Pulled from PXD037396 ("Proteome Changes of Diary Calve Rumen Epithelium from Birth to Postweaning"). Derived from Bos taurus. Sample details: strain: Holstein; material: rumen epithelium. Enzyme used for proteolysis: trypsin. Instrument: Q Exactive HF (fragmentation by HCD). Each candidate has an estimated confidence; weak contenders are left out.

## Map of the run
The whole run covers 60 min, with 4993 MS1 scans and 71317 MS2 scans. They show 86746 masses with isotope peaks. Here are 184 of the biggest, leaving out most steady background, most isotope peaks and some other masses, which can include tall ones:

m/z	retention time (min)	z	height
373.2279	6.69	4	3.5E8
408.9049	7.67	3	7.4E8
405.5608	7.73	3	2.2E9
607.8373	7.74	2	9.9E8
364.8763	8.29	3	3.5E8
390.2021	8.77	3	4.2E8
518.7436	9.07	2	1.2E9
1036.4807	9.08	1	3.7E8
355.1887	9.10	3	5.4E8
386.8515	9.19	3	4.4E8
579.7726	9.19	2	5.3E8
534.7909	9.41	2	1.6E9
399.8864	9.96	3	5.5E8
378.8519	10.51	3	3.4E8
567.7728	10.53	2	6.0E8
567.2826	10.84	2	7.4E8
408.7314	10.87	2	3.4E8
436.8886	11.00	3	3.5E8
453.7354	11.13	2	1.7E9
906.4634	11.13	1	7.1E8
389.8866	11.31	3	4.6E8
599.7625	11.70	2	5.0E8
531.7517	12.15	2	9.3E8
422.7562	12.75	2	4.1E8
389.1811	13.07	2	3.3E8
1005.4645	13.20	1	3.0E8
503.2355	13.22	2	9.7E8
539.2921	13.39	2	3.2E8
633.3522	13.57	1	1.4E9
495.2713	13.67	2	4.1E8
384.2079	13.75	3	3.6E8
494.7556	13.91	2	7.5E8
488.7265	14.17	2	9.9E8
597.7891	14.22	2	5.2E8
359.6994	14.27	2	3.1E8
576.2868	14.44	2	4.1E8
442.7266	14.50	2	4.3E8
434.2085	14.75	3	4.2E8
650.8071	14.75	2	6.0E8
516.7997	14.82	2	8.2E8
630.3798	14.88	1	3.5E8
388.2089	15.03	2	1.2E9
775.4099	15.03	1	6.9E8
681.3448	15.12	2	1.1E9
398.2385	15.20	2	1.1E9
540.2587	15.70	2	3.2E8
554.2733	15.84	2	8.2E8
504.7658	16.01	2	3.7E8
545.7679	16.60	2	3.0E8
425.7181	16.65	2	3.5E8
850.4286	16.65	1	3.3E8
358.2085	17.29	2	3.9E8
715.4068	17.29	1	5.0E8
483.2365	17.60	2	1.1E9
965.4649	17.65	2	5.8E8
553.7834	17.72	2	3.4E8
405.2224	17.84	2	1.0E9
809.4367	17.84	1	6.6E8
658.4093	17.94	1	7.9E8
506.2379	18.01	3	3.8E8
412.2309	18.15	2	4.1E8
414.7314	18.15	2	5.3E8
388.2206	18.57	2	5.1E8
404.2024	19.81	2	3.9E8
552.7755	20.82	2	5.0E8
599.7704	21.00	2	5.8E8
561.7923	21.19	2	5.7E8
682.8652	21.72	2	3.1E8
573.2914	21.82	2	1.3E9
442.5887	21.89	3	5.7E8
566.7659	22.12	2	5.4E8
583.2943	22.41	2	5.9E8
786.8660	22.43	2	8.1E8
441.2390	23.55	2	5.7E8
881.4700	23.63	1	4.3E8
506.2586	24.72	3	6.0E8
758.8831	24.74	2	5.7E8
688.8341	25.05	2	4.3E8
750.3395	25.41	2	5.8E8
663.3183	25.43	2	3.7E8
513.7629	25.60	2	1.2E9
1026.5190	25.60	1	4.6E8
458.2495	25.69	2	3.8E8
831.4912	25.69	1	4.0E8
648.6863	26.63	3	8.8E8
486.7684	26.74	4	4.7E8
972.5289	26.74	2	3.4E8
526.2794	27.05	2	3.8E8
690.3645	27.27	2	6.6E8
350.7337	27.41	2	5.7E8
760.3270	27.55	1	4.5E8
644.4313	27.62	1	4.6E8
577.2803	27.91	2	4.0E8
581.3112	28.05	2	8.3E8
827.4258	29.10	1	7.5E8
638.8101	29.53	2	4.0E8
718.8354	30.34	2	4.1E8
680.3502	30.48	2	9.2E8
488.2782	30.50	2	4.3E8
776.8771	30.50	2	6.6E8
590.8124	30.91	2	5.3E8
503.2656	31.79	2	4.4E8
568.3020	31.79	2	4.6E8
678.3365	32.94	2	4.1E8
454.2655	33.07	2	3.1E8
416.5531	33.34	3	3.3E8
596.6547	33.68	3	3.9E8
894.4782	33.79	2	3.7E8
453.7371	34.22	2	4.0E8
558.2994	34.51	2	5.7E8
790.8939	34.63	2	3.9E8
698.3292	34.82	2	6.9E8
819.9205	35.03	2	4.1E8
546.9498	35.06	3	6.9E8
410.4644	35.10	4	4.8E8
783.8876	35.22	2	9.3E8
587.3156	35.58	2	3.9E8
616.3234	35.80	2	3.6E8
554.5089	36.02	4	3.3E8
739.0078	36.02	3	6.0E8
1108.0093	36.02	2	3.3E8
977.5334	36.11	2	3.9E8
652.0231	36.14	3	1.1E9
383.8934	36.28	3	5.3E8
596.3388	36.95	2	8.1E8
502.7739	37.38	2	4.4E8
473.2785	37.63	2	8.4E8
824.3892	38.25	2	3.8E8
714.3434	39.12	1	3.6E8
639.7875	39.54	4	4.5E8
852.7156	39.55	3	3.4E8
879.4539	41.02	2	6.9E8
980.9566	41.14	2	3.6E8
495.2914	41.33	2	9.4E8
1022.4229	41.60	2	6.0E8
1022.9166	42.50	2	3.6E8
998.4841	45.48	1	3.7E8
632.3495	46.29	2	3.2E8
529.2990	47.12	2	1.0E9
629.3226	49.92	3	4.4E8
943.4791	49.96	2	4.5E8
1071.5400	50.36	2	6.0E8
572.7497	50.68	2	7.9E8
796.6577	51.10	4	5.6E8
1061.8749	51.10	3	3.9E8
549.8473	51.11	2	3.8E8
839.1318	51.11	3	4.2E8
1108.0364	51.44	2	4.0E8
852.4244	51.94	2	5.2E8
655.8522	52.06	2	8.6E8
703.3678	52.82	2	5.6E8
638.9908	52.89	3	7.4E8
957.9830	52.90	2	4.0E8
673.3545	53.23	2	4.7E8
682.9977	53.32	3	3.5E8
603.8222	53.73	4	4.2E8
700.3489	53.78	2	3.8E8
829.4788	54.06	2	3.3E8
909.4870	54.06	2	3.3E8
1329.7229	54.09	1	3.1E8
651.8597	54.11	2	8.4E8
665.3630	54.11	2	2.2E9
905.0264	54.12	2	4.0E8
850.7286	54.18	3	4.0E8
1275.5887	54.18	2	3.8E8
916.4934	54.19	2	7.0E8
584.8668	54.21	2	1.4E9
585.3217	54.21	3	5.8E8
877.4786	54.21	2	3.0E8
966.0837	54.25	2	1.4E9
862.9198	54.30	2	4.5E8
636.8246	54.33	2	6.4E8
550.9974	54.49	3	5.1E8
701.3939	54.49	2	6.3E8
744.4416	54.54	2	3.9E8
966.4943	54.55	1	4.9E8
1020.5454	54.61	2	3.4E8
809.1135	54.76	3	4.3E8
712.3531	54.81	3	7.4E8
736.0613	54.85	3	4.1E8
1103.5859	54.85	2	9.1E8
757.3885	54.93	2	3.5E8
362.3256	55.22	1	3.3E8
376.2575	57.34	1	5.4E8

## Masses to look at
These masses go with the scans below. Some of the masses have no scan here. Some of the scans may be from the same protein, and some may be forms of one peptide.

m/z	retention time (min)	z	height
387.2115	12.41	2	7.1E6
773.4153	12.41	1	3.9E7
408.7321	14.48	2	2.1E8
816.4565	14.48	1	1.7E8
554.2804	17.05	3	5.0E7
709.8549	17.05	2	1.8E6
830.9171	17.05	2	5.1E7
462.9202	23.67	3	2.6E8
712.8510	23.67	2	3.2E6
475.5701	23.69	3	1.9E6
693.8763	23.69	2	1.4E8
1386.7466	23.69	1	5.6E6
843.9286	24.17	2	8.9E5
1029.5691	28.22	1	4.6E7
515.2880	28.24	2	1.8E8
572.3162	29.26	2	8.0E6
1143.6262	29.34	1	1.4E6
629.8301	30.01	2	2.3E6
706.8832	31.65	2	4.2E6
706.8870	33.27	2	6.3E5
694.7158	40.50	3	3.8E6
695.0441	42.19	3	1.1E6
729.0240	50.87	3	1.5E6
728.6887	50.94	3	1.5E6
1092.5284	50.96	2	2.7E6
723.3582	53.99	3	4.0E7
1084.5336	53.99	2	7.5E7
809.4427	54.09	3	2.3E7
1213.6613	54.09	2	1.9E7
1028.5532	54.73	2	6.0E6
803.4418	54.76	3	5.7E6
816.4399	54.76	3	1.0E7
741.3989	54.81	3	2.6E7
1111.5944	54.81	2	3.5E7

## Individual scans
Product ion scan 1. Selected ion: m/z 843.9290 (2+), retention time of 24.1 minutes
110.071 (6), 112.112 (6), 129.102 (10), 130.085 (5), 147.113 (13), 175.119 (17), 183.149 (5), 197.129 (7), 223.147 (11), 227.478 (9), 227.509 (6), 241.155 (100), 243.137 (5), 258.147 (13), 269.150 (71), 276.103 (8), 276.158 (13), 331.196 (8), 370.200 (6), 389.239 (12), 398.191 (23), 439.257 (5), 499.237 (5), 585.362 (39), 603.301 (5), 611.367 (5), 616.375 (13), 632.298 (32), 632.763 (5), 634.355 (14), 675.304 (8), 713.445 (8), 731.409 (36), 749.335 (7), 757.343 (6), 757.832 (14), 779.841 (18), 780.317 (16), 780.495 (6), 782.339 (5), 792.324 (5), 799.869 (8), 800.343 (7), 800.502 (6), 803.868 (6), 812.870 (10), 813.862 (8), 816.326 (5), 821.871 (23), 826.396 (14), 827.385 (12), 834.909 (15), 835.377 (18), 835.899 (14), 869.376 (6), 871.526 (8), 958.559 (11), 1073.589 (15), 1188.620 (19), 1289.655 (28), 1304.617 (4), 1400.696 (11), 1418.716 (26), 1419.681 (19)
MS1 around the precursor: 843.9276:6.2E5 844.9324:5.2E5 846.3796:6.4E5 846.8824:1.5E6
Ion assignments:
147.113  y1+ +K
276.158  y2+ +E
389.239  y3+ +L
585.362  y5+ +PV
713.445  y6+ +K
800.502  y7+ +S
871.526  y8+ +A
958.559  y9+ +S
1073.589  y10+ +D
1188.620  y11+ +D
1289.655  y12+ +T
1418.716  y13+ +E
269.150  b2+ +(+26)-EL
398.191  b3+ +E
499.237  b4+ +T
816.326  b7+ +DDS
129.102  y1-H2O+
130.085  y1-NH3+
258.147  y2-H2O+
1400.696  y13-H2O+
241.155  a2+
370.200  a3+
834.909  parent-H2O++
197.129  PV internal
439.257  PVLE internal
Possible sequences: {"(+26)-ELETDDSASKPVLEK": "90%"}
Protein: BPI fold containing family A, member 2C (BSP30C, Q0PH99)

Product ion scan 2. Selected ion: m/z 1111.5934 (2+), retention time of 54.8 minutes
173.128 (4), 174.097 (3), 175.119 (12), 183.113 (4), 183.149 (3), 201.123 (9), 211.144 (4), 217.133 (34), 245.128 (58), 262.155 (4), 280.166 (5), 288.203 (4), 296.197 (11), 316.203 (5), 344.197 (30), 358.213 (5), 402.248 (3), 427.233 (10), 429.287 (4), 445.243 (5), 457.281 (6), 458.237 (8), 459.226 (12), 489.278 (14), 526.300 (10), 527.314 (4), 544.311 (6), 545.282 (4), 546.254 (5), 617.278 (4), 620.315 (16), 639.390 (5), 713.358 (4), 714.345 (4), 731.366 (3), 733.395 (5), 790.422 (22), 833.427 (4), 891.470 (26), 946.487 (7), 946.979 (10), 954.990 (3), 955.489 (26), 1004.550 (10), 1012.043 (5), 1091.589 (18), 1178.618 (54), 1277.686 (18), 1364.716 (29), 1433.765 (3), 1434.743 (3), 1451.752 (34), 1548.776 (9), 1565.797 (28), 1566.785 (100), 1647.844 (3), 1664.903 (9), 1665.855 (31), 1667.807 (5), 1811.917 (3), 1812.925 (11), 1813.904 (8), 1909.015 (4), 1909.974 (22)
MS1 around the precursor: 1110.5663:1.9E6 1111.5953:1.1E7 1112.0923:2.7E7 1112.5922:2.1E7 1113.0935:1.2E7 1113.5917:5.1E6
Ion assignments:
175.119  y1+ +R
288.203  y2+ +I
402.248  y3+ +N
489.278  y4+ +S
620.315  y5+ +M
733.395  y6+ +L
790.422  y7+ +G
891.470  y8+ +T
1004.550  y9+ +L
1091.589  y10+ +S
1178.618  y11+ +S
1277.686  y12+ +V
1364.716  y13+ +S
1451.752  y14+ +S
1565.797  y15+ +N
1811.917  y17+ +FV
954.990  y18++ +P
201.123  b2+ +IS
1548.776  y15-NH3+
1647.844  y16-NH3+
946.487  y18-NH3++
183.113  b2-H2O+
296.197  b3-H2O+
639.390  b6-H2O+
173.128  a2+
183.149  LP-CO internal
211.144  LP internal
217.133  PF-CO internal
245.128  PF internal
344.197  PFV internal
358.213  LPF internal
445.243  SLPF internal
457.281  LPFV internal
458.237  PFVN internal
Possible sequences: {"ISLPFVNSSVSSLTGLMSNIR": "99%"}
Protein: BPI fold containing family A, member 2C (BSP30C, Q0PH99)

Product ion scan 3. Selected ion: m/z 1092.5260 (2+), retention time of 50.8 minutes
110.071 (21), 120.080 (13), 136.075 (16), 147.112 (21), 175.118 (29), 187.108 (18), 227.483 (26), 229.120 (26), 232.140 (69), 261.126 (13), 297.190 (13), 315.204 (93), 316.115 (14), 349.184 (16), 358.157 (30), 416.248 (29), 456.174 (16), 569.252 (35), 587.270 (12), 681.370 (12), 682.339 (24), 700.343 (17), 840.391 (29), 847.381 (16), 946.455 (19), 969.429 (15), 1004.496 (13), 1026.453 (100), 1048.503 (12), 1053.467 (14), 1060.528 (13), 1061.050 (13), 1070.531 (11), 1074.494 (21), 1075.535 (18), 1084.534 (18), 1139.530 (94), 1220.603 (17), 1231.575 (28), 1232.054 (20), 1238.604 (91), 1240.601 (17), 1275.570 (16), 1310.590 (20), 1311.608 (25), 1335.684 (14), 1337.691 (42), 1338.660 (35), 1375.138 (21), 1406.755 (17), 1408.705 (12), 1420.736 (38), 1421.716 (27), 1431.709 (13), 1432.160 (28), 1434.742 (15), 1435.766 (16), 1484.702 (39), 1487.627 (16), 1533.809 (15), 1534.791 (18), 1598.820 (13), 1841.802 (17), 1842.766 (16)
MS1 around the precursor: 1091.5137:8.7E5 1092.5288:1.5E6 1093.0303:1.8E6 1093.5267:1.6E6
Ion assignments:
147.112  y1+ +K
315.204  y3+ +PA
416.248  y4+ +T
840.391  y7+ +C(cam)TY
969.429  y8+ +E
1026.453  y9+ +G
1139.530  y10+ +L
1238.604  y11+ +V
1337.691  y12+ +V
1484.702  y13+ +M(ox)
229.120  b2+ +ID
358.157  b3+ +E
587.270  b6+ +AGT
700.343  b7+ +L
847.381  b8+ +M(ox)
946.455  b9+ +V
297.190  y3-H2O+
1220.603  y11-H2O+
569.252  b6-H2O+
682.339  b7-H2O+
1060.528  parent-CH4SO++
261.126  LM(ox) internal
316.115  DEA internal
136.075  imm. Y
Possible sequences: {"IDEAGTLM(ox)VVLGEC(cam)TYTPAK": "99%"}
Protein: BPI fold containing family A, member 2C (BSP30C, Q0PH99)

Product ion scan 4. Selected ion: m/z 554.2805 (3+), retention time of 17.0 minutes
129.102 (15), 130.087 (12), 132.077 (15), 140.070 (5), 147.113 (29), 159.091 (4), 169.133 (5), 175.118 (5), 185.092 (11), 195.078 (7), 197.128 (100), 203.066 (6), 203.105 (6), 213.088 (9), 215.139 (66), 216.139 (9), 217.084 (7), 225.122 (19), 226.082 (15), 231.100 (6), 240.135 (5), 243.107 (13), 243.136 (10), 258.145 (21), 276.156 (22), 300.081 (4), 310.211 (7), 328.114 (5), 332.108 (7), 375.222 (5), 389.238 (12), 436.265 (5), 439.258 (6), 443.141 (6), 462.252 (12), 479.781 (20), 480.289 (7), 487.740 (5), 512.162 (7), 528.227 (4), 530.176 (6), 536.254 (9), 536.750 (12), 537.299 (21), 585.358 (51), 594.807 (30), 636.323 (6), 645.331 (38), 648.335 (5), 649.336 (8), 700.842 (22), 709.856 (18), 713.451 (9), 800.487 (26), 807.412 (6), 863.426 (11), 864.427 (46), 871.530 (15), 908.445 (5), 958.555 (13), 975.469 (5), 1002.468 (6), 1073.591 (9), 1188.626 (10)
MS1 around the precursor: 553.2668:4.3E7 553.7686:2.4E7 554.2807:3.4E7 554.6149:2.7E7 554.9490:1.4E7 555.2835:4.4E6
Relative to scan 1, the neutral mass is about 26.02 Da lighter. Recurring here: that scan's y3+, y5+, y6+, y7+, y8+, y9+, y10+ and y11+.
Ion assignments:
147.113  y1+ +K
276.156  y2+ +E
389.238  y3+ +L
585.358  y5+ +PV
713.451  y6+ +K
800.487  y7+ +S
871.530  y8+ +A
436.265  y8++
958.555  y9+ +S
479.781  y9++
1073.591  y10+ +D
537.299  y10++
1188.626  y11+ +D
594.807  y11++
645.331  y12++ +T
709.856  y13++ +E
243.136  b2+ +EL
129.102  y1-H2O+
130.087  y1-NH3+
258.145  y2-H2O+
636.323  y12-H2O++
700.842  y13-H2O++
225.122  b2-H2O+
215.139  a2+
169.133  PV-CO internal
197.128  PV internal
203.066  DS internal
310.211  PVL internal
332.108  TDD internal
439.258  PVLE internal
216.139  a2+ isotope
Possible sequences: {"ELETDDSASKPVLEK": "99%"}
Protein: BPI fold containing family A, member 2C (BSP30C, Q0PH99)
Another precursor seems to contribute: NQGGTWSVEK/2 at m/z 553.27, with b2+ 243.107, y3+ 375.222, y4+ 462.252, y5+ 648.335, y8+ 863.426

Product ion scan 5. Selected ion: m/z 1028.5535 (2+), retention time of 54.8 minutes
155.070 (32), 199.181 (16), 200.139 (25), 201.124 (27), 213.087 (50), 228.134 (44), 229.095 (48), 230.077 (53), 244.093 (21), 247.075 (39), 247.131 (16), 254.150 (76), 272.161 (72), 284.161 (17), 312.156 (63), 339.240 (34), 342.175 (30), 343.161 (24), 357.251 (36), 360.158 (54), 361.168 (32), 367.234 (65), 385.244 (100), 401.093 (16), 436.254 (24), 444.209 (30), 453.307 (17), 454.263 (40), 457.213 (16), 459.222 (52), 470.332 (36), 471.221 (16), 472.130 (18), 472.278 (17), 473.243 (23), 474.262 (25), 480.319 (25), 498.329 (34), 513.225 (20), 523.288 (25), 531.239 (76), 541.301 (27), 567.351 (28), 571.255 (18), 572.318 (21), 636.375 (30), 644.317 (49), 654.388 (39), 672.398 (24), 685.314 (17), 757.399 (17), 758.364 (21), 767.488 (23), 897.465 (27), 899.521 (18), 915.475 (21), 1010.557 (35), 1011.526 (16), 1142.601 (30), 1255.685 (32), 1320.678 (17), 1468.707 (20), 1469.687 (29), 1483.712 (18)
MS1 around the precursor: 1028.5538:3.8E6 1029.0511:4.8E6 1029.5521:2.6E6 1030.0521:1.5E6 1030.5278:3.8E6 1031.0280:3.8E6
Ion assignments:
247.131  y2+ +DI
361.168  y3+ +N
474.262  y4+ +L
272.161  b3+ +IGT
385.244  b4+ +I
498.329  b5+ +I
672.398  b7+ +SS
899.521  b9+ +LN
1142.601  b11+ +EN
1255.685  b12+ +L
343.161  y3-H2O+
685.314  y6-NH3+
897.465  y8-NH3+
254.150  b3-H2O+
367.234  b4-H2O+
480.319  b5-H2O+
567.351  b6-H2O+
654.388  b7-H2O+
1010.557  b10-H2O+
1011.526  b10-NH3+
357.251  a4+
470.332  a5+
342.175  NNL internal
444.209  SLNE internal
471.221  LNEN internal
Possible sequences: {"IGTIISSLNENLVNNLNDI": "99%"}
Protein: BPI fold containing family A, member 2C (BSP30C, Q0PH99)

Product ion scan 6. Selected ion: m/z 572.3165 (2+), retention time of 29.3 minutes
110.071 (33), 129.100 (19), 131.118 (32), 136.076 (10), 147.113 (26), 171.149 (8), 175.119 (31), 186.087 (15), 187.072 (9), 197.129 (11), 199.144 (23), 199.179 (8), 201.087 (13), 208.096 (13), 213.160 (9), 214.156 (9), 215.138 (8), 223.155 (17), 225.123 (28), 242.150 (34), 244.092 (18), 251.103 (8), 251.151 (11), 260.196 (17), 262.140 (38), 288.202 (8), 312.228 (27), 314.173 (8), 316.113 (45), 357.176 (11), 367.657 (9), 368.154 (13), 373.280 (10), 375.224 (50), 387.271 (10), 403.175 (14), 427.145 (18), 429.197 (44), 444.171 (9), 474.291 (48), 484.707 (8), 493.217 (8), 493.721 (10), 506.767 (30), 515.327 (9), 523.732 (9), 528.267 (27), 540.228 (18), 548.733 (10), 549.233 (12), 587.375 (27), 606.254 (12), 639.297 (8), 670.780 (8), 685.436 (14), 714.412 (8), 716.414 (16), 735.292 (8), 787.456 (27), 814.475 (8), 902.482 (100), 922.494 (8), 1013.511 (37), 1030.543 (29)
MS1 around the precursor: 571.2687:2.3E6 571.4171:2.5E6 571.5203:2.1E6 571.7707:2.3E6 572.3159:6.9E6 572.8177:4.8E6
Ion assignments:
147.113  y1+ +K
262.140  y2+ +D
375.224  y3+ +L
474.291  y4+ +V
587.375  y5+ +I
716.414  y6+ +E
787.456  y7+ +A
902.482  y8+ +D
1030.543  y9+ +Q
242.150  b2+ +IQ
357.176  b3+ +D
1013.511  y9-NH3+
506.767  y9-H2O++
225.123  b2-NH3+
540.228  b5-NH3+
214.156  a2+
187.072  DA internal
201.087  AE internal
213.160  IV internal
244.092  QD internal
314.173  AEI internal
316.113  DAE internal
429.197  DAEI internal
444.171  QDAE internal
Possible sequences: {"IQDAEIVLDK": "99%"}
Protein: BPI fold containing family A, member 2C (BSP30C, Q0PH99)

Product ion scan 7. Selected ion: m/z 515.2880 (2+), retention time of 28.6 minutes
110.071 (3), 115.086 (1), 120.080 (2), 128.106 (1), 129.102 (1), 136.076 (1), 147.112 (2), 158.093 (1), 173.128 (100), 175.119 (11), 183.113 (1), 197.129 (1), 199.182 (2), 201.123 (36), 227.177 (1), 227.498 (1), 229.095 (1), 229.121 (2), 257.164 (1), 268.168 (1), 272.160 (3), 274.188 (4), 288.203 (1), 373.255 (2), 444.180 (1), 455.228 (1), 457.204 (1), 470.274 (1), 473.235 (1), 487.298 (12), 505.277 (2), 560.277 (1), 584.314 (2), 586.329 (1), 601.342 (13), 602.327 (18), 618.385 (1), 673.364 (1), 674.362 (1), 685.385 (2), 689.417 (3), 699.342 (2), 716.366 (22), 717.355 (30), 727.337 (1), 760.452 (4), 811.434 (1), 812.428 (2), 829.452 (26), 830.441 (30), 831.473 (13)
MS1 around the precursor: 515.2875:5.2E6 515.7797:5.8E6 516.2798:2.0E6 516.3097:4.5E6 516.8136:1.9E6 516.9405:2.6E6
Ion assignments:
175.119  y1+ +R
274.188  y2+ +V
373.255  y3+ +V
487.298  y4+ +N
601.342  y5+ +N
716.366  y6+ +D
829.452  y7+ +L
201.123  b2+ +SL
158.093  y1-NH3+
257.164  y2-NH3+
470.274  y4-NH3+
584.314  y5-NH3+
699.342  y6-NH3+
811.434  y7-H2O+
812.428  y7-NH3+
183.113  b2-H2O+
173.128  a2+
199.182  LL-CO internal
227.177  LL internal
229.095  NN internal
457.204  LDNN internal
Possible sequences: {"SLLDNNVVR": "99%"}
Protein: BPI fold containing family A, member 2C (BSP30C, Q0PH99)

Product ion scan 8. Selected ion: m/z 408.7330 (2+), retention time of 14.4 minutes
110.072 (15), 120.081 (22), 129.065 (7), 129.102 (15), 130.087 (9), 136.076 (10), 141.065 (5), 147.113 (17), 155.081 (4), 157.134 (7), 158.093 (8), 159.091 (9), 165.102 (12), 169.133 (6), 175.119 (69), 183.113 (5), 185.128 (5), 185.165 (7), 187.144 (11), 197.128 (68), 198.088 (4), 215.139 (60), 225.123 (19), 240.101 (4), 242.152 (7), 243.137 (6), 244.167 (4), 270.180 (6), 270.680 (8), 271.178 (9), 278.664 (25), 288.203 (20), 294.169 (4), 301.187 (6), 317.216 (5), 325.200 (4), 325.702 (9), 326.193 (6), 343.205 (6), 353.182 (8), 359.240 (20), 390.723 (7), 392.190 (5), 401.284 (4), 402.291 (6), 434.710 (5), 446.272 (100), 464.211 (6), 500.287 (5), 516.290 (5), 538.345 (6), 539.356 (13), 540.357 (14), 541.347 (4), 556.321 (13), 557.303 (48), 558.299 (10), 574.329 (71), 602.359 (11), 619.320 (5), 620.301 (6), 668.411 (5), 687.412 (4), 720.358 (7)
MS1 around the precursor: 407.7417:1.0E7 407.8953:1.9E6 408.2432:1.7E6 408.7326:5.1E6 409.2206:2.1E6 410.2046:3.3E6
Ion assignments:
175.119  y1+ +R
288.203  y2+ +L
359.240  y3+ +A
446.272  y4+ +S
574.329  y5+ +Q
687.412  y6+ +L
243.137  b2+ +EL
158.093  y1-NH3+
271.178  y2-NH3+
556.321  y5-H2O+
557.303  y5-NH3+
278.664  y5-H2O++
225.123  b2-H2O+
353.182  b3-H2O+
215.139  a2+
157.134  AL-CO internal
185.128  AL internal
242.152  LQ internal
Possible sequences: {"ELQSALR": "98%"}
Protein: BPI fold containing family A, member 2C (BSP30C, Q0PH99)

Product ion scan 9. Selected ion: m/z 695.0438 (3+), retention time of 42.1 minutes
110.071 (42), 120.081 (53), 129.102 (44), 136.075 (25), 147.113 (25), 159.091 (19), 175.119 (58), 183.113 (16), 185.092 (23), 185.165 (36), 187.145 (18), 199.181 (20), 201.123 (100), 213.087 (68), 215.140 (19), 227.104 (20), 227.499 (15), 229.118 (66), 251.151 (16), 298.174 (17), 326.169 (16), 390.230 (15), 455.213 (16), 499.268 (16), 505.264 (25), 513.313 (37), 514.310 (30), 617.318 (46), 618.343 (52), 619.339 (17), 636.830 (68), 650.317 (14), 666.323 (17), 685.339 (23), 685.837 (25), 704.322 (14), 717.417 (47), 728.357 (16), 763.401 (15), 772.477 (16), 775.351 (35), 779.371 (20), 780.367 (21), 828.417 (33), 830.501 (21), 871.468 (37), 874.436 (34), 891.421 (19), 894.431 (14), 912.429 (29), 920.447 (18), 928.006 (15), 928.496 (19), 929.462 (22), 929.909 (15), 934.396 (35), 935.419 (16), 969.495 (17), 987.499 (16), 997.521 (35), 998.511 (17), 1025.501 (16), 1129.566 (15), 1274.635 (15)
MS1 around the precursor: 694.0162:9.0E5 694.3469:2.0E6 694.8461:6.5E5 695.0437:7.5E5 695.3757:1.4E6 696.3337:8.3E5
Ion assignments:
147.113  y1+ +K
390.230  y3+ +KD
505.264  y4+ +D
618.343  y5+ +L
717.417  y6+ +V
830.501  y7+ +I
1274.635  y11+
871.468  y15++
928.006  y16++ +L
229.118  b2+ +EV
129.102  y1-H2O+
201.123  a2+
Possible sequences: {"EVLPEKIQ(deam)DAEIVLDKDK": "90%"}
Protein: BPI fold containing family A, member 2C (BSP30C, Q0PH99)

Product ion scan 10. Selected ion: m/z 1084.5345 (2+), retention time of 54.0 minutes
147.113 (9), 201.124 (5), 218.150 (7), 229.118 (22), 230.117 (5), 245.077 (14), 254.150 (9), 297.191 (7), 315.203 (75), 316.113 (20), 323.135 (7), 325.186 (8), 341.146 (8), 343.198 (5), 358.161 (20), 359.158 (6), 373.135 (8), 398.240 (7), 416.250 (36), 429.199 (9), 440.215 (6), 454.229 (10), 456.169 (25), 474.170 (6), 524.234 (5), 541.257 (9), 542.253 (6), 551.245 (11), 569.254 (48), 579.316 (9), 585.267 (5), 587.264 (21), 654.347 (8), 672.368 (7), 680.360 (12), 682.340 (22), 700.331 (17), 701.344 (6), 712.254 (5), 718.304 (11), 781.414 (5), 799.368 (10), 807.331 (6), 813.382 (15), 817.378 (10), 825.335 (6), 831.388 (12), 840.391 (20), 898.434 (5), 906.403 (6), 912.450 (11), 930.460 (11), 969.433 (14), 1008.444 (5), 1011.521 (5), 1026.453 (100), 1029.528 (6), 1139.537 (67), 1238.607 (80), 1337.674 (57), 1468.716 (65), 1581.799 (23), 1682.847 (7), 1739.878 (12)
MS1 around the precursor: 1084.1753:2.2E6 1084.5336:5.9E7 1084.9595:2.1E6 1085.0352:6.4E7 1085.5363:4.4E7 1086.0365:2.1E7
Against scan 3, this peptide measures about 15.98 Da lighter. Shared peaks include that scan's y3+, y4+, y7+, y8+, y9+, y10+, y11+ and y12+. Shifted by that mass: that scan's b8+ to 831.388, b9+ to 930.460, y13+ to 1468.716.
Ion assignments:
147.113  y1+ +K
218.150  y2+ +A
315.203  y3+ +P
416.250  y4+ +T
579.316  y5+ +Y
680.360  y6+ +T
840.391  y7+ +C(cam)
969.433  y8+ +E
1026.453  y9+ +G
1139.537  y10+ +L
1238.607  y11+ +V
1337.674  y12+ +V
1468.716  y13+ +M
1581.799  y14+ +L
1682.847  y15+ +T
1739.878  y16+ +G
229.118  b2+ +ID
358.161  b3+ +E
429.199  b4+ +A
587.264  b6+ +GT
831.388  b8+ +LM
930.460  b9+ +V
1029.528  b10+ +V
297.191  y3-H2O+
398.240  y4-H2O+
1008.444  y9-H2O+
569.254  b6-H2O+
682.340  b7-H2O+
813.382  b8-H2O+
912.450  b9-H2O+
1011.521  b10-H2O+
201.124  a2+
245.077  DE internal
316.113  DEA internal
343.198  AGTL internal
359.158  EAGT internal
373.135  DEAG internal
Possible sequences: {"IDEAGTLMVVLGEC(cam)TYTPAK": "99%"}
Protein: BPI fold containing family A, member 2C (BSP30C, Q0PH99)

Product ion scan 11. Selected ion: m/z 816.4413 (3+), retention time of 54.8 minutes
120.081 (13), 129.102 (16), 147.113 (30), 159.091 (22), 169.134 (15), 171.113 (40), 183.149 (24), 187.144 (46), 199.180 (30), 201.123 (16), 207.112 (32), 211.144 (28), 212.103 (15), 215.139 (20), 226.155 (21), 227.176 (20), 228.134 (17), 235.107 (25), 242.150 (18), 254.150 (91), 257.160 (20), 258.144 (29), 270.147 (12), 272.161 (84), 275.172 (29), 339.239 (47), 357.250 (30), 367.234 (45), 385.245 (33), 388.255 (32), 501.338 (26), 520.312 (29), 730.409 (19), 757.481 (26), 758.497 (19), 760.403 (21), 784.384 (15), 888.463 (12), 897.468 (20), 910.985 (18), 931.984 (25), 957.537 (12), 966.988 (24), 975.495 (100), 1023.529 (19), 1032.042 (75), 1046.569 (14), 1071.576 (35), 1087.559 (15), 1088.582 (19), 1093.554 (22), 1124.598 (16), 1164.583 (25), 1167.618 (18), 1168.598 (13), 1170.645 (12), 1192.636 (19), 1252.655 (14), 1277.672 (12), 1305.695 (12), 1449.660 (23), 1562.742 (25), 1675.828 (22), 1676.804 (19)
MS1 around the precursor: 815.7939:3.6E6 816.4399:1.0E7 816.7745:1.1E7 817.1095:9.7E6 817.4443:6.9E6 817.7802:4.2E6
Ion assignments:
147.113  y1+ +K
275.172  y2+ +Q
388.255  y3+ +L
501.338  y4+ +I
730.409  y6+ +ND
957.537  y8+ +NL
1071.576  y9+ +N
1170.645  y10+ +V
888.463  y15++
931.984  y16++ +S
975.495  y17++ +S
1032.042  y18++ +I
1088.582  y19++ +I
1167.618  y21++ +GT
171.113  b2+ +IG
272.161  b3+ +T
385.245  b4+ +I
1164.583  b11+
1277.672  b12+ +L
129.102  y1-H2O+
257.160  y2-H2O+
258.144  y2-NH3+
966.988  y17-NH3++
1023.529  y18-NH3++
254.150  b3-H2O+
367.234  b4-H2O+
357.250  a4+
187.144  TI-CO internal
199.180  II-CO internal
201.123  IS internal
215.139  TI internal
227.176  II internal
228.134  LN internal
242.150  LQ internal
Possible sequences: {"IGTIISSLNENLVNNLNDILQK plus a sodium ion in place of a proton (+21.982 Da), site not determined": "90%"}
Protein: BPI fold containing family A, member 2C (BSP30C, Q0PH99)

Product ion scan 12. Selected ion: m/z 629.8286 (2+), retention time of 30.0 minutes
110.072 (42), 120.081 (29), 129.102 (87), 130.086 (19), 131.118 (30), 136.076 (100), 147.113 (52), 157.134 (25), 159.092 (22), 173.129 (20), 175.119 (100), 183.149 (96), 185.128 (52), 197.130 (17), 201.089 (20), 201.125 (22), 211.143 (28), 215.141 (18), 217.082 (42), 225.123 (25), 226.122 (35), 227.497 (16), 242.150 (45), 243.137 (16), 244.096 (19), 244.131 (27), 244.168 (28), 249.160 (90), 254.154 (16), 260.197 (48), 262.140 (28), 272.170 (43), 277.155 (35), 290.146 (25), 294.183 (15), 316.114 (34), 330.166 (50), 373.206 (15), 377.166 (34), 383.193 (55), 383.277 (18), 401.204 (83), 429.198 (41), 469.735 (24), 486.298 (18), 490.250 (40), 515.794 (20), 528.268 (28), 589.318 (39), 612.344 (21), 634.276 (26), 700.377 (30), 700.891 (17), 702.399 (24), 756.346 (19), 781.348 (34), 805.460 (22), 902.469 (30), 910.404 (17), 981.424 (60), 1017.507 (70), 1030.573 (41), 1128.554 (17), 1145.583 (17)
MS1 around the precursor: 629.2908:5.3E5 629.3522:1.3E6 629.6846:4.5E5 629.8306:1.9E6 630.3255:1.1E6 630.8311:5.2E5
Against scan 6, this peptide measures about 115.02 Da heavier. The peaks in common include scan 6's b2+. Shifted by that mass: that scan's y1+ to 262.140 (y2+ here), y2+ to 377.166 (y3+ here), y3+ to 490.250 (y4+ here), y4+ to 589.318 (y5+ here), y5+ to 702.399 (y6+ here).
Ion assignments:
262.140  y2+ +KD
377.166  y3+ +D
490.250  y4+ +L
589.318  y5+ +V
702.399  y6+ +I
902.469  y8+ +AE
1017.507  y9+ +D
1145.583  y10+ +Q
242.150  b2+ +IQ
244.131  y2-H2O+
1128.554  y10-NH3+
225.123  b2-NH3+
Possible sequences: {"IQDAEIVLDKD": "99%"}
Protein: BPI fold containing family A, member 2C (BSP30C, Q0PH99)

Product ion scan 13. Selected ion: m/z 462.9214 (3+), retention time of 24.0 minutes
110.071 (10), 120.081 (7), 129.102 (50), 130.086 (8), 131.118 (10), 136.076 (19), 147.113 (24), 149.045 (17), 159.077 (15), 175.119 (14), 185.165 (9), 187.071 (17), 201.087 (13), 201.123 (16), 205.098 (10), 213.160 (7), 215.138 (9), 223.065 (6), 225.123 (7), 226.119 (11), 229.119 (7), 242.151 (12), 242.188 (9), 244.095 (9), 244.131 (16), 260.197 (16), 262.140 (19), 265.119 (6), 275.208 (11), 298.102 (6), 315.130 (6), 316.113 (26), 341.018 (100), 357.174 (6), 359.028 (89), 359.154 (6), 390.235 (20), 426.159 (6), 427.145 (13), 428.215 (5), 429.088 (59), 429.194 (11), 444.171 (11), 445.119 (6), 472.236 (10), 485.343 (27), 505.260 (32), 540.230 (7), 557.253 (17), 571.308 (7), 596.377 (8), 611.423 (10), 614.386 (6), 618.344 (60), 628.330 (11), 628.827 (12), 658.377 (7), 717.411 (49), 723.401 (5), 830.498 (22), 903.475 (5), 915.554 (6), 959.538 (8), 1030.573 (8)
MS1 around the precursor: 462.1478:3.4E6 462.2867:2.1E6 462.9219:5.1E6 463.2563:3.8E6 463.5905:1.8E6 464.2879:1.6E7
Compared with scan 12, this peptide measures about 128.10 Da heavier. Recurring here: that scan's b2+. Shifted by that mass: scan 12's y2+ to 390.235 (y3+ here), y3+ to 505.260 (y4+ here), y4+ to 618.344 (y5+ here), y5+ to 717.411 (y6+ here), y6+ to 830.498 (y7+ here).
Ion assignments:
147.113  y1+ +K
262.140  y2+ +D
390.235  y3+ +K
505.260  y4+ +D
618.344  y5+ +L
717.411  y6+ +V
830.498  y7+ +I
959.538  y8+ +E
1030.573  y9+ +A
242.151  b2+ +IQ
357.174  b3+ +D
428.215  b4+ +A
557.253  b5+ +E
129.102  y1-H2O+
130.086  y1-NH3+
244.131  y2-H2O+
628.330  y11-H2O++
628.827  y11-NH3++
225.123  b2-NH3+
540.230  b5-NH3+
298.102  DAE-H2O internal
315.130  QDA internal
316.113  DAE internal
359.154  DKD internal
429.194  DAEI internal
444.171  QDAE internal
472.236  LDKD internal
Possible sequences: {"IQDAEIVLDKDK": "99%"}
Protein: BPI fold containing family A, member 2C (BSP30C, Q0PH99)

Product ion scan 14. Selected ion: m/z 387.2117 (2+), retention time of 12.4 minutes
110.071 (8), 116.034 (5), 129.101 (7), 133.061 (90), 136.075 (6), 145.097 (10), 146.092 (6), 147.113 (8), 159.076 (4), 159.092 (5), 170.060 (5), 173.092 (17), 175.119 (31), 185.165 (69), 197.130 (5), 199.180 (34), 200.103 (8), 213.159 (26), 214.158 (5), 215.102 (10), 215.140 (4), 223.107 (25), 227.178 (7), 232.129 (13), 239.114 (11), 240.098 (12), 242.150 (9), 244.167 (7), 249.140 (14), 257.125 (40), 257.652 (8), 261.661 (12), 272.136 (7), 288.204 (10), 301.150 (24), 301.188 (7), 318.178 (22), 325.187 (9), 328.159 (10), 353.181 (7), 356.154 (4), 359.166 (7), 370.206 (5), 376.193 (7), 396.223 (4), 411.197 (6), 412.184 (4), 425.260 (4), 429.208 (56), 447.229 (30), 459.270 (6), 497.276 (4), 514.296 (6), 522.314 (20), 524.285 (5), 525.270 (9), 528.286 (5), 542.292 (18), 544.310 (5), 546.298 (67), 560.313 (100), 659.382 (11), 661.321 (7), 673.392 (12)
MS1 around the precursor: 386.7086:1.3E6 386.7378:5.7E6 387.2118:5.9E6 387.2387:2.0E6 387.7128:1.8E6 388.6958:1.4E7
Ion assignments:
133.061  y1+ +N
232.129  y2+ +V
173.092  b2+ +TA
301.150  b3+ +Q
429.208  b4+ +Q
542.292  b5+ +I
116.034  y1-NH3+
215.102  y2-NH3+
411.197  b4-H2O+
412.184  b4-NH3+
524.285  b5-H2O+
525.270  b5-NH3+
145.097  a2+
514.296  a5+
328.159  AQQ internal
370.206  QQI internal
Possible sequences: {"TAQQIVN": "95%"}
Protein: BPI fold containing family A, member 2C (BSP30C, Q0PH99)

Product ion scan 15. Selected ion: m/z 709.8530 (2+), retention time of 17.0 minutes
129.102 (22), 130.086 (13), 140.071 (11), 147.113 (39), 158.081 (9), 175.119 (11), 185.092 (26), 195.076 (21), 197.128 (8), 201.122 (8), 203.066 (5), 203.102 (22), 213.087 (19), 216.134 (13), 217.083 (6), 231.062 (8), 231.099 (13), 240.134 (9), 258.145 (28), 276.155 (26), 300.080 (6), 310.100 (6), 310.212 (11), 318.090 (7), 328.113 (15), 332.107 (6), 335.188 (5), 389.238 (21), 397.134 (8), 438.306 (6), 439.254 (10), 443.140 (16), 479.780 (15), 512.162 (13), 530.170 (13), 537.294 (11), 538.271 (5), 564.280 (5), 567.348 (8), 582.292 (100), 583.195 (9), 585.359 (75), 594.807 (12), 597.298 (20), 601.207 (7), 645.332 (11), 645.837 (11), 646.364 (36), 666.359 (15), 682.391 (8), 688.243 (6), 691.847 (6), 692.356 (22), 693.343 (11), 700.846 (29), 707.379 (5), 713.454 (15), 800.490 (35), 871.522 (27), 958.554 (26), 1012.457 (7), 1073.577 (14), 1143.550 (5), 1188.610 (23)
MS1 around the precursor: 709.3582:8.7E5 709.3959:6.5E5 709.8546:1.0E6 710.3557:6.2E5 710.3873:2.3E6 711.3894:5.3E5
Compared with scan 4, this peptide measures about 242.13 Da lighter. The two peak together, so the shorter may have broken off the longer in the ion source. The peaks in common include that scan's y8+, y9+, y9++, y10+, y10++, y11+, y11++ and y12++.
Ion assignments:
147.113  y1+ +K
276.155  y2+ +E
389.238  y3+ +L
585.359  y5+ +PV
713.454  y6+ +K
800.490  y7+ +S
871.522  y8+ +A
958.554  y9+ +S
479.780  y9++
1073.577  y10+ +D
537.294  y10++
1188.610  y11+ +D
594.807  y11++
645.332  y12++ +T
231.099  b2+ +ET
1143.550  b11+
129.102  y1-H2O+
130.086  y1-NH3+
258.145  y2-H2O+
567.348  y5-H2O+
213.087  b2-H2O+
328.113  b3-H2O+
443.140  b4-H2O+
530.170  b5-H2O+
601.207  b6-H2O+
688.243  b7-H2O+
1012.457  b10-H2O+
203.102  a2+
700.846  parent-H2O++
197.128  PV internal
203.066  DS internal
216.134  SK internal
217.083  TD internal
231.062  DD internal
300.080  DDS-H2O internal
310.212  PVL internal
318.090  DDS internal
332.107  TDD internal
438.306  KPVL internal
439.254  PVLE internal
645.837  y12++ isotope
Possible sequences: {"ETDDSASKPVLEK": "99%"}
Protein: BPI fold containing family A, member 2C (BSP30C, Q0PH99)

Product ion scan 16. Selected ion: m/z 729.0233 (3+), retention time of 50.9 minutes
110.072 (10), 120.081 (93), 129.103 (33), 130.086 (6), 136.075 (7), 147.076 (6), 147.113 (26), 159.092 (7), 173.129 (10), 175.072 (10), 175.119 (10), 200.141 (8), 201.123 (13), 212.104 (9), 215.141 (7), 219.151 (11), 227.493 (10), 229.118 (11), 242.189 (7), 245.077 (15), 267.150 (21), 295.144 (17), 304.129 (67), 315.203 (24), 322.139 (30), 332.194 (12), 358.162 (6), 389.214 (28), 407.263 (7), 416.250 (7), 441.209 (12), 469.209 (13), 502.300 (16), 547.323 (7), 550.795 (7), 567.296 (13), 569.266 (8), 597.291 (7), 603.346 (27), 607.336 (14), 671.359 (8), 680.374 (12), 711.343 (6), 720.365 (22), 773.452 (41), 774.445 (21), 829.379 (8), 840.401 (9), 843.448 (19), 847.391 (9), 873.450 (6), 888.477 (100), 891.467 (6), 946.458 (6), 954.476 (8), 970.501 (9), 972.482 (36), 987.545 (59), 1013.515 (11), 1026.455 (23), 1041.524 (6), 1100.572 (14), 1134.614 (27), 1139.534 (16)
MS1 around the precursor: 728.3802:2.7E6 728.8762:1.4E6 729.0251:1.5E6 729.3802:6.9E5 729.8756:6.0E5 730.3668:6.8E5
Ion assignments:
147.113  y1+ +K
315.203  y3+ +PA
416.250  y4+ +T
680.374  y6+ +TY
840.401  y7+ +C(cam)
1026.455  y9+ +GE
1139.534  y10+ +L
229.118  b2+ +ID
358.162  b3+ +E
847.391  b8+
946.458  b9+ +V
129.103  y1-H2O+
130.086  y1-NH3+
200.141  y2-H2O+
569.266  b6-H2O+
829.379  b8-H2O+
201.123  a2+
136.075  imm. Y
Possible sequences: {"IDEAGTLM(ox)VVLGEC(cam)TYTPAK at M+1": "99%"}
Protein: BPI fold containing family A, member 2C (BSP30C, Q0PH99)

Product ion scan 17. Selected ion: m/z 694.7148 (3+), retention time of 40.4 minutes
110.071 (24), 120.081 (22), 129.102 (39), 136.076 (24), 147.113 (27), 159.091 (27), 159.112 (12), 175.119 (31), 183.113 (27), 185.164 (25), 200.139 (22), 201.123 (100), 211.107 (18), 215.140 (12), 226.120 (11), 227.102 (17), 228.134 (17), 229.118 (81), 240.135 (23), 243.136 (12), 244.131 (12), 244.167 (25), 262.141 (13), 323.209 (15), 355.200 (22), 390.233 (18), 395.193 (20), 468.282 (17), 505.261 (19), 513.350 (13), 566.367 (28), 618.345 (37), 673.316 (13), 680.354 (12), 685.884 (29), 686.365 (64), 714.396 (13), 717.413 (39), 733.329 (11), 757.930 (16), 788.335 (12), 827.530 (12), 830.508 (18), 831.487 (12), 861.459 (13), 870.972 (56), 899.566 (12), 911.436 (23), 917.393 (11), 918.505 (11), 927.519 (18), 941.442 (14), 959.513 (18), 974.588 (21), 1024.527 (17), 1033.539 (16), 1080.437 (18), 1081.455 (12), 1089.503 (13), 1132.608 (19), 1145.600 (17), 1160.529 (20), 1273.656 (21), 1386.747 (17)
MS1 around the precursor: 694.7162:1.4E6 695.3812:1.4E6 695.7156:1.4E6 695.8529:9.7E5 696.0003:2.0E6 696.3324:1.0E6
Relative to scan 9, the neutral mass is about 0.99 Da lighter. Shared peaks include scan 9's b2+, y1+, y3+, y4+, y5+, y6+ and y7+. Shifted by that mass, divided by the ion's charge: that scan's y11+ to 1273.656, y15++ to 870.972, y16++ to 927.519.
Ion assignments:
147.113  y1+ +K
262.141  y2+ +D
390.233  y3+ +K
505.261  y4+ +D
618.345  y5+ +L
717.413  y6+ +V
830.508  y7+ +I
1145.600  y10+ +DAE
1273.656  y11+ +Q
1386.747  y12+ +I
757.930  y13++ +K
870.972  y15++ +PE
927.519  y16++ +L
229.118  b2+ +EV
129.102  y1-H2O+
244.131  y2-H2O+
918.505  y16-H2O++
211.107  b2-H2O+
959.513  b17-H2O++
201.123  a2+
355.200  PEK internal
468.282  LPEK internal
Possible sequences: {"EVLPEKIQDAEIVLDKDK": "99%"}
Protein: BPI fold containing family A, member 2C (BSP30C, Q0PH99)

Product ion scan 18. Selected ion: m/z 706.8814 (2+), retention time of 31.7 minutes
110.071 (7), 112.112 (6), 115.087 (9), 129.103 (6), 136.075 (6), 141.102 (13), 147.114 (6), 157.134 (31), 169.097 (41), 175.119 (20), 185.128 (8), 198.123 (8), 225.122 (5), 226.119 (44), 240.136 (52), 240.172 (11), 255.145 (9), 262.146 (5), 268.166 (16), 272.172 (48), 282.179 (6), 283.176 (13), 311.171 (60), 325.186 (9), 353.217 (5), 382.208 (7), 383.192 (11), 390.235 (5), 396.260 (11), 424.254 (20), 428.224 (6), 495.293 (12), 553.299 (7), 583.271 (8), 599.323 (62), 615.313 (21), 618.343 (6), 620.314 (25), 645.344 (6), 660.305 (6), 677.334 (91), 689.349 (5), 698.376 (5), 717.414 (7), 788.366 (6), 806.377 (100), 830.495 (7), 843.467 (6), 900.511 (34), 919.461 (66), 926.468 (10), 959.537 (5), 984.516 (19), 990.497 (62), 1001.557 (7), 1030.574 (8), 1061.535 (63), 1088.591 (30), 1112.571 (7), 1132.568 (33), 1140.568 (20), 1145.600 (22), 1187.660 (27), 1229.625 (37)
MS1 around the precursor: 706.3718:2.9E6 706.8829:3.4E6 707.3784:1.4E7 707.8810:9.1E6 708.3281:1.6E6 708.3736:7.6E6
Ion assignments:
147.114  y1+ +K
390.235  y3+ +KD
618.343  y5+ +LD
717.414  y6+ +V
830.495  y7+ +I
959.537  y8+ +E
1030.574  y9+ +A
1145.600  y10+ +D
268.166  b2+ +(+26)-IQ
383.192  b3+ +D
583.271  b5+ +AE
129.103  y1-H2O+
112.112  a1+
240.172  a2+
698.376  parent-NH3++
Possible sequences: {"(+26)-IQDAEIVLDKDK": "35%", "another sequence or form": "65%"}
Protein: BPI fold containing family A, member 2C (BSP30C, Q0PH99), if the peptide is right

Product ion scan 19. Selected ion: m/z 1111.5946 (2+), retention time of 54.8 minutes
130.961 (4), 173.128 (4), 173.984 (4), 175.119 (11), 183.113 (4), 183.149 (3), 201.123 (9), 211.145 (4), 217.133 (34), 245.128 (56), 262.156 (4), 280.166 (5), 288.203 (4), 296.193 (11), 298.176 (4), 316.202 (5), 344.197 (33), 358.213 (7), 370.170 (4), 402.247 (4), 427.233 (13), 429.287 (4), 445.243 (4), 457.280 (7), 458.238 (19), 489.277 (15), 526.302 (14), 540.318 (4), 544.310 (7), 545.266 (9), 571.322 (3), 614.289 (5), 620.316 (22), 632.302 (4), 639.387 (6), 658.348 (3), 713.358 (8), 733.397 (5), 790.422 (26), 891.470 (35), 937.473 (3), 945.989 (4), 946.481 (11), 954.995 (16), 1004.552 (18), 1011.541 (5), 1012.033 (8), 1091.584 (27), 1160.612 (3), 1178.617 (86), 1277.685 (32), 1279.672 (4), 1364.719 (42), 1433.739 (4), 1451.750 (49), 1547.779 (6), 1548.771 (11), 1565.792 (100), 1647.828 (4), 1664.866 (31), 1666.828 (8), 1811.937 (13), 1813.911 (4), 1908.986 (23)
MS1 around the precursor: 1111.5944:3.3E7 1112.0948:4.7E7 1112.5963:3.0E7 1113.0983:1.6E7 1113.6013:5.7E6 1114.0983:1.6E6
The same precursor as scan 2 and at about the same time. Recurring here: that scan's y10+, y11+, y12+, y13+, y14+, y15+, y17+ and y18++.
Ion assignments:
175.119  y1+ +R
288.203  y2+ +I
402.247  y3+ +N
489.277  y4+ +S
620.316  y5+ +M
733.397  y6+ +L
790.422  y7+ +G
891.470  y8+ +T
1004.552  y9+ +L
1091.584  y10+ +S
1178.617  y11+ +S
1277.685  y12+ +V
1364.719  y13+ +S
1451.750  y14+ +S
1565.792  y15+ +N
1664.866  y16+ +V
1811.937  y17+ +F
1908.986  y18+ +P
954.995  y18++
1011.541  y19++ +L
201.123  b2+ +IS
1160.612  y11-H2O+
1433.739  y14-H2O+
1547.779  y15-H2O+
1548.771  y15-NH3+
1647.828  y16-NH3+
945.989  y18-H2O++
946.481  y18-NH3++
183.113  b2-H2O+
296.193  b3-H2O+
540.318  b5-H2O+
639.387  b6-H2O+
173.128  a2+
183.149  LP-CO internal
211.145  LP internal
217.133  PF-CO internal
245.128  PF internal
280.166  SLP-H2O internal
298.176  SLP internal
344.197  PFV internal
358.213  LPF internal
445.243  SLPF internal
457.280  LPFV internal
458.238  PFVN internal
632.302  PFVNSS internal
Possible sequences: {"ISLPFVNSSVSSLTGLMSNIR": "99%"}
Protein: BPI fold containing family A, member 2C (BSP30C, Q0PH99)

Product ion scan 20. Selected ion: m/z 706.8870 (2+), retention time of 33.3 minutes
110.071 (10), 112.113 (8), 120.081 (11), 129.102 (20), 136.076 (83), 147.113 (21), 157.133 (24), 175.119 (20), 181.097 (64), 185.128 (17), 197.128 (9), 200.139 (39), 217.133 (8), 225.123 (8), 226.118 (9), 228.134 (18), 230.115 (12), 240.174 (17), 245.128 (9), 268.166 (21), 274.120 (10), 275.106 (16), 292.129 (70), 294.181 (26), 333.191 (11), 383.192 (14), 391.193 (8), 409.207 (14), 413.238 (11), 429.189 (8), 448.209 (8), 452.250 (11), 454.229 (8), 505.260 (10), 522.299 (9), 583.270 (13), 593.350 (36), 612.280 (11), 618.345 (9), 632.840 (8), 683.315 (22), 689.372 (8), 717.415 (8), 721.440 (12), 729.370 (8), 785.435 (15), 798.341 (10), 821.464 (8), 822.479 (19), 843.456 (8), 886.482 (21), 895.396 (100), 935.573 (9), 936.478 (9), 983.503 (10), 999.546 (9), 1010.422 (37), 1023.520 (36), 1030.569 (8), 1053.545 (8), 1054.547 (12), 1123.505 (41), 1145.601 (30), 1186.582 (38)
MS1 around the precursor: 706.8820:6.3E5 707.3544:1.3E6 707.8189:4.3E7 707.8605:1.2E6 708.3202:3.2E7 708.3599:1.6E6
Relative to scan 13, the neutral mass is about 26.02 Da heavier. The peaks in common include that scan's y1+, y4+, y5+, y6+ and y9+. Shifted by that mass: scan 13's b2+ to 268.166, b3+ to 383.192, b4+ to 454.229, b5+ to 583.270.
Ion assignments:
147.113  y1+ +K
505.260  y4+ +DKD
618.345  y5+ +L
717.415  y6+ +V
1030.569  y9+ +AEI
1145.601  y10+ +D
268.166  b2+ +(+26)-IQ
383.192  b3+ +D
454.229  b4+ +A
583.270  b5+ +E
129.102  y1-H2O+
112.113  a1+
240.174  a2+
Possible sequences: {"(+26)-IQDAEIVLDKDK": "70%", "another sequence or form": "30%"}
Protein: BPI fold containing family A, member 2C (BSP30C, Q0PH99), if the peptide is right

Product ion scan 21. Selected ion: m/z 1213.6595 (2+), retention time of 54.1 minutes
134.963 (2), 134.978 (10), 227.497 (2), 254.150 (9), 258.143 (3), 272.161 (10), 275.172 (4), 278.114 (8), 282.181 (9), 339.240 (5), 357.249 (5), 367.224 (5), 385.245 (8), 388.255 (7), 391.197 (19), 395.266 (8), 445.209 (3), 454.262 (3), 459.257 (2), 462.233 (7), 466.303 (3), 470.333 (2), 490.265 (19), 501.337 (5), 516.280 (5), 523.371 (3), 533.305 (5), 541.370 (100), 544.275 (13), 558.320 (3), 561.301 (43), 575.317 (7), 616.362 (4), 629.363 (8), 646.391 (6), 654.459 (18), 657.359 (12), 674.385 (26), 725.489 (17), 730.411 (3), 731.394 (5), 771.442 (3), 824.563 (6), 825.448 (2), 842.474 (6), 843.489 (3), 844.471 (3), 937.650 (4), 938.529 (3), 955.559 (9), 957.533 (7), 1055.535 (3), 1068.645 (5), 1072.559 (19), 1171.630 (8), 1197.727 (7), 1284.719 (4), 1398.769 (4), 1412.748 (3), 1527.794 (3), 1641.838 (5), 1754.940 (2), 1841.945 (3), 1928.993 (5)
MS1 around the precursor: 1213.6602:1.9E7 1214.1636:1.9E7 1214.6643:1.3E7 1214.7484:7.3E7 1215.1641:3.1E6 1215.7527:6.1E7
Against scan 11, this peptide measures about 21.00 Da lighter. Shared peaks include scan 11's b3+, b4+, y2+, y3+, y4+, y6+ and y8+.
Ion assignments:
275.172  y2+ +QK
388.255  y3+ +L
501.337  y4+ +I
616.362  y5+ +D
730.411  y6+ +N
843.489  y7+ +L
957.533  y8+ +N
1072.559  y9+ +N(deam)
1171.630  y10+ +V
1284.719  y11+ +L
1398.769  y12+ +N
1527.794  y13+ +E
1641.838  y14+ +N
1754.940  y15+ +L
1841.945  y16+ +S
1928.993  y17+ +S
272.161  b3+ +IGT
385.245  b4+ +I
258.143  y2-NH3+
1055.535  y9-NH3+
254.150  b3-H2O+
357.249  a4+
Possible sequences: {"IGTIISSLNENLVN(deam)NLNDILQK": "85%", "IGTIISSLNENLVNNLN(deam)DILQK": "10%"}
Too few site-determining ions to place the modification firmly.
Protein: BPI fold containing family A, member 2C (BSP30C, Q0PH99)

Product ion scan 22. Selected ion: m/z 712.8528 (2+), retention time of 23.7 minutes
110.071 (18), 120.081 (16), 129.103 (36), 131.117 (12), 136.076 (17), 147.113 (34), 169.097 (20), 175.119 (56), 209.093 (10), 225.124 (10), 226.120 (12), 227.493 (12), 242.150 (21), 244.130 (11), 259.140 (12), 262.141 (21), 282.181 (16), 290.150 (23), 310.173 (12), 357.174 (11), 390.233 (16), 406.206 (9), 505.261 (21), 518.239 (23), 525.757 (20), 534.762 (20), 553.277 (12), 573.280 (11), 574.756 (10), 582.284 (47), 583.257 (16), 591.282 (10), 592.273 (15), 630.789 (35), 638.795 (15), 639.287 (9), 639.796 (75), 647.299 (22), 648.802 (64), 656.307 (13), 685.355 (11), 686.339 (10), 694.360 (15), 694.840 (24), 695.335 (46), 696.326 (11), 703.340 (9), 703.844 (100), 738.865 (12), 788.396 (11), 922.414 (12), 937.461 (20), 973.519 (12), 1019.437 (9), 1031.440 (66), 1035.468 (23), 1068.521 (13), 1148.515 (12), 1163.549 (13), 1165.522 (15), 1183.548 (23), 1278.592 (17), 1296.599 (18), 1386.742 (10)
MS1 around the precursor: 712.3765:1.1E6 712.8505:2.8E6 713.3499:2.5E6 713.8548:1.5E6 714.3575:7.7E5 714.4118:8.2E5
Compared with scan 13, this peptide measures about 37.95 Da heavier. Shared peaks include that scan's b2+, b3+, y1+, y2+, y3+ and y4+. Moved by the same mass: scan 13's y9+ to 1068.521.
Ion assignments:
147.113  y1+ +K
262.141  y2+ +D
390.233  y3+ +K
505.261  y4+ +D
1068.521  y9+
534.762  y9++
1183.548  y10+ +D
592.273  y10++
656.307  y11++ +Q
242.150  b2+ +IQ
357.174  b3+ +D
1035.468  b9+
1163.549  b10+ +K
582.284  b10++
1278.592  b11+ +D
639.796  b11++
129.103  y1-H2O+
244.130  y2-H2O+
525.757  y9-H2O++
1165.522  y10-H2O+
647.299  y11-H2O++
225.124  b2-NH3+
573.280  b10-H2O++
630.789  b11-H2O++
703.844  parent-H2O++
Possible sequences: {"IQDAEIVLDKDK plus a calcium ion in place of two protons (+37.947 Da), site not determined": "90%"}
Protein: BPI fold containing family A, member 2C (BSP30C, Q0PH99)

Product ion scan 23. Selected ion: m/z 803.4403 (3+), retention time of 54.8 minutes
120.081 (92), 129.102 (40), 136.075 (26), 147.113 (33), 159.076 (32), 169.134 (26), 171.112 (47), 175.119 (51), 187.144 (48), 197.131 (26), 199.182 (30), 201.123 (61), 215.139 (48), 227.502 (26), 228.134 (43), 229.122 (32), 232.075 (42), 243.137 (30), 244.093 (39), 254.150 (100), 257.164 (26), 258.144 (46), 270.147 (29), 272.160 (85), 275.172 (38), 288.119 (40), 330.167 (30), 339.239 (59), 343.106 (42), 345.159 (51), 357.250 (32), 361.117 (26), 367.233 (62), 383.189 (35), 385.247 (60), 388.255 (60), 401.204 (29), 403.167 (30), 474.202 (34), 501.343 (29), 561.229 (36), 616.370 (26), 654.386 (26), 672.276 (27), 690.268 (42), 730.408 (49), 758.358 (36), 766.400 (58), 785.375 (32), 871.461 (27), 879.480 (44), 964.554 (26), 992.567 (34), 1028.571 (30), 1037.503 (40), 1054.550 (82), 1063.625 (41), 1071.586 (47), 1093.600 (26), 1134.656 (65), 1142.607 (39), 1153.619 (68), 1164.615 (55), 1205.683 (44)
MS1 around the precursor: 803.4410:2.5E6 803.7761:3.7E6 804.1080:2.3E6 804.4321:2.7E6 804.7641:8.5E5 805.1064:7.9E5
Ion assignments:
147.113  y1+ +K
275.172  y2+ +Q
388.255  y3+ +L
501.343  y4+ +I
616.370  y5+ +D
730.408  y6+ +N
1054.550  y9+ +NN(-nh3)L
1153.619  y10+ +V
171.112  b2+ +IG
272.160  b3+ +T
385.247  b4+ +I
1028.571  b10+
1142.607  b11+ +N
129.102  y1-H2O+
258.144  y2-NH3+
254.150  b3-H2O+
367.233  b4-H2O+
654.386  b7-H2O+
357.250  a4+
Possible sequences: {"IGTIISSLNENLVNN(-nh3)LNDILQK": "35%", "IGTIISSLNENLVN(-nh3)NLNDILQK": "35%", "another sequence or form": "30%"}
Too few site-determining ions to place the modification firmly.
Protein: BPI fold containing family A, member 2C (BSP30C, Q0PH99), if the peptide is right

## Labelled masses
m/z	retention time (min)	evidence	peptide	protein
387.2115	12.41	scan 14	TAQQIVN	BSP30C
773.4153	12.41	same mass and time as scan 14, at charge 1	TAQQIVN	BSP30C
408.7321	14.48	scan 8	ELQSALR	BSP30C
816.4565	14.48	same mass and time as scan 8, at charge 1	ELQSALR	BSP30C
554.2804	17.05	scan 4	ELETDDSASKPVLEK	BSP30C
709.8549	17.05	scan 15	ETDDSASKPVLEK	BSP30C
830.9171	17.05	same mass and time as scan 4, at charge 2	ELETDDSASKPVLEK	BSP30C
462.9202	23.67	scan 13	IQDAEIVLDKDK	BSP30C
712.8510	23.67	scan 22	IQDAEIVLDKDK with a calcium ion in place of two protons (+37.947 Da); the site is not settled	BSP30C
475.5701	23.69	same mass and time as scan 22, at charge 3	IQDAEIVLDKDK + a calcium ion in place of two protons (+37.947 Da) (site open)	BSP30C
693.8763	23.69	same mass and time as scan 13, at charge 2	IQDAEIVLDKDK	BSP30C
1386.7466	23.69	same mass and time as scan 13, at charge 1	IQDAEIVLDKDK	BSP30C
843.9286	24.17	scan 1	(+26)-ELETDDSASKPVLEK	BSP30C
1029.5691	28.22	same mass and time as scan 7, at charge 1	SLLDNNVVR	BSP30C
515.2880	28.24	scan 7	SLLDNNVVR	BSP30C
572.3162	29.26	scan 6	IQDAEIVLDK	BSP30C
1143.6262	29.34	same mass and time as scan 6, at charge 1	IQDAEIVLDK	BSP30C
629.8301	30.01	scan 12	IQDAEIVLDKD	BSP30C
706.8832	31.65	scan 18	(+26)-IQDAEIVLDKDK (only a guess)	BSP30C, if the peptide is right
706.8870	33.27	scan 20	(+26)-IQDAEIVLDKDK (uncertain)	BSP30C, if the peptide is right
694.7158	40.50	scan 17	EVLPEKIQDAEIVLDKDK	BSP30C
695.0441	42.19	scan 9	EVLPEKIQ(deam)DAEIVLDKDK	BSP30C
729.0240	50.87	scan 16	IDEAGTLM(ox)VVLGEC(cam)TYTPAK at M+1	BSP30C
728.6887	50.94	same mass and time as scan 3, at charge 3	IDEAGTLM(ox)VVLGEC(cam)TYTPAK	BSP30C
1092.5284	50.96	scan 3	IDEAGTLM(ox)VVLGEC(cam)TYTPAK	BSP30C
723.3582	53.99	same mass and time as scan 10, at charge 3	IDEAGTLMVVLGEC(cam)TYTPAK	BSP30C
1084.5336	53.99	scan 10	IDEAGTLMVVLGEC(cam)TYTPAK	BSP30C
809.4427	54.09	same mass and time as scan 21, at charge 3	IGTIISSLNENLVN(deam)NLNDILQK (site uncertain)	BSP30C
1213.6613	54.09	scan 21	IGTIISSLNENLVN(deam)NLNDILQK (site uncertain)	BSP30C
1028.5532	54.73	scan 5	IGTIISSLNENLVNNLNDI	BSP30C
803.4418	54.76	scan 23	IGTIISSLNENLVNN(-nh3)LNDILQK (only a guess)	BSP30C, if the peptide is right
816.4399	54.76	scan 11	IGTIISSLNENLVNNLNDILQK plus a sodium ion in place of a proton (+21.982 Da), site not determined	BSP30C
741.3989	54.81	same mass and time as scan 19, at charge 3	ISLPFVNSSVSSLTGLMSNIR	BSP30C
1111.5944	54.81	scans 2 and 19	ISLPFVNSSVSSLTGLMSNIR	BSP30C

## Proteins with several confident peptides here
- Scans 1, 2, 3, 4, 5, 6, 7, 8, 9, 10, 11, 12, 13, 14, 15, 16, 17, 19, 21 and 22: 13 peptides of BPI fold containing family A, member 2C (BSP30C, Q0PH99). These scans cover residues 20-35, 37-51, 72-89, 160-200 and 223-251 of its 251 residues. Scans 18, 20 and 23 may belong here too.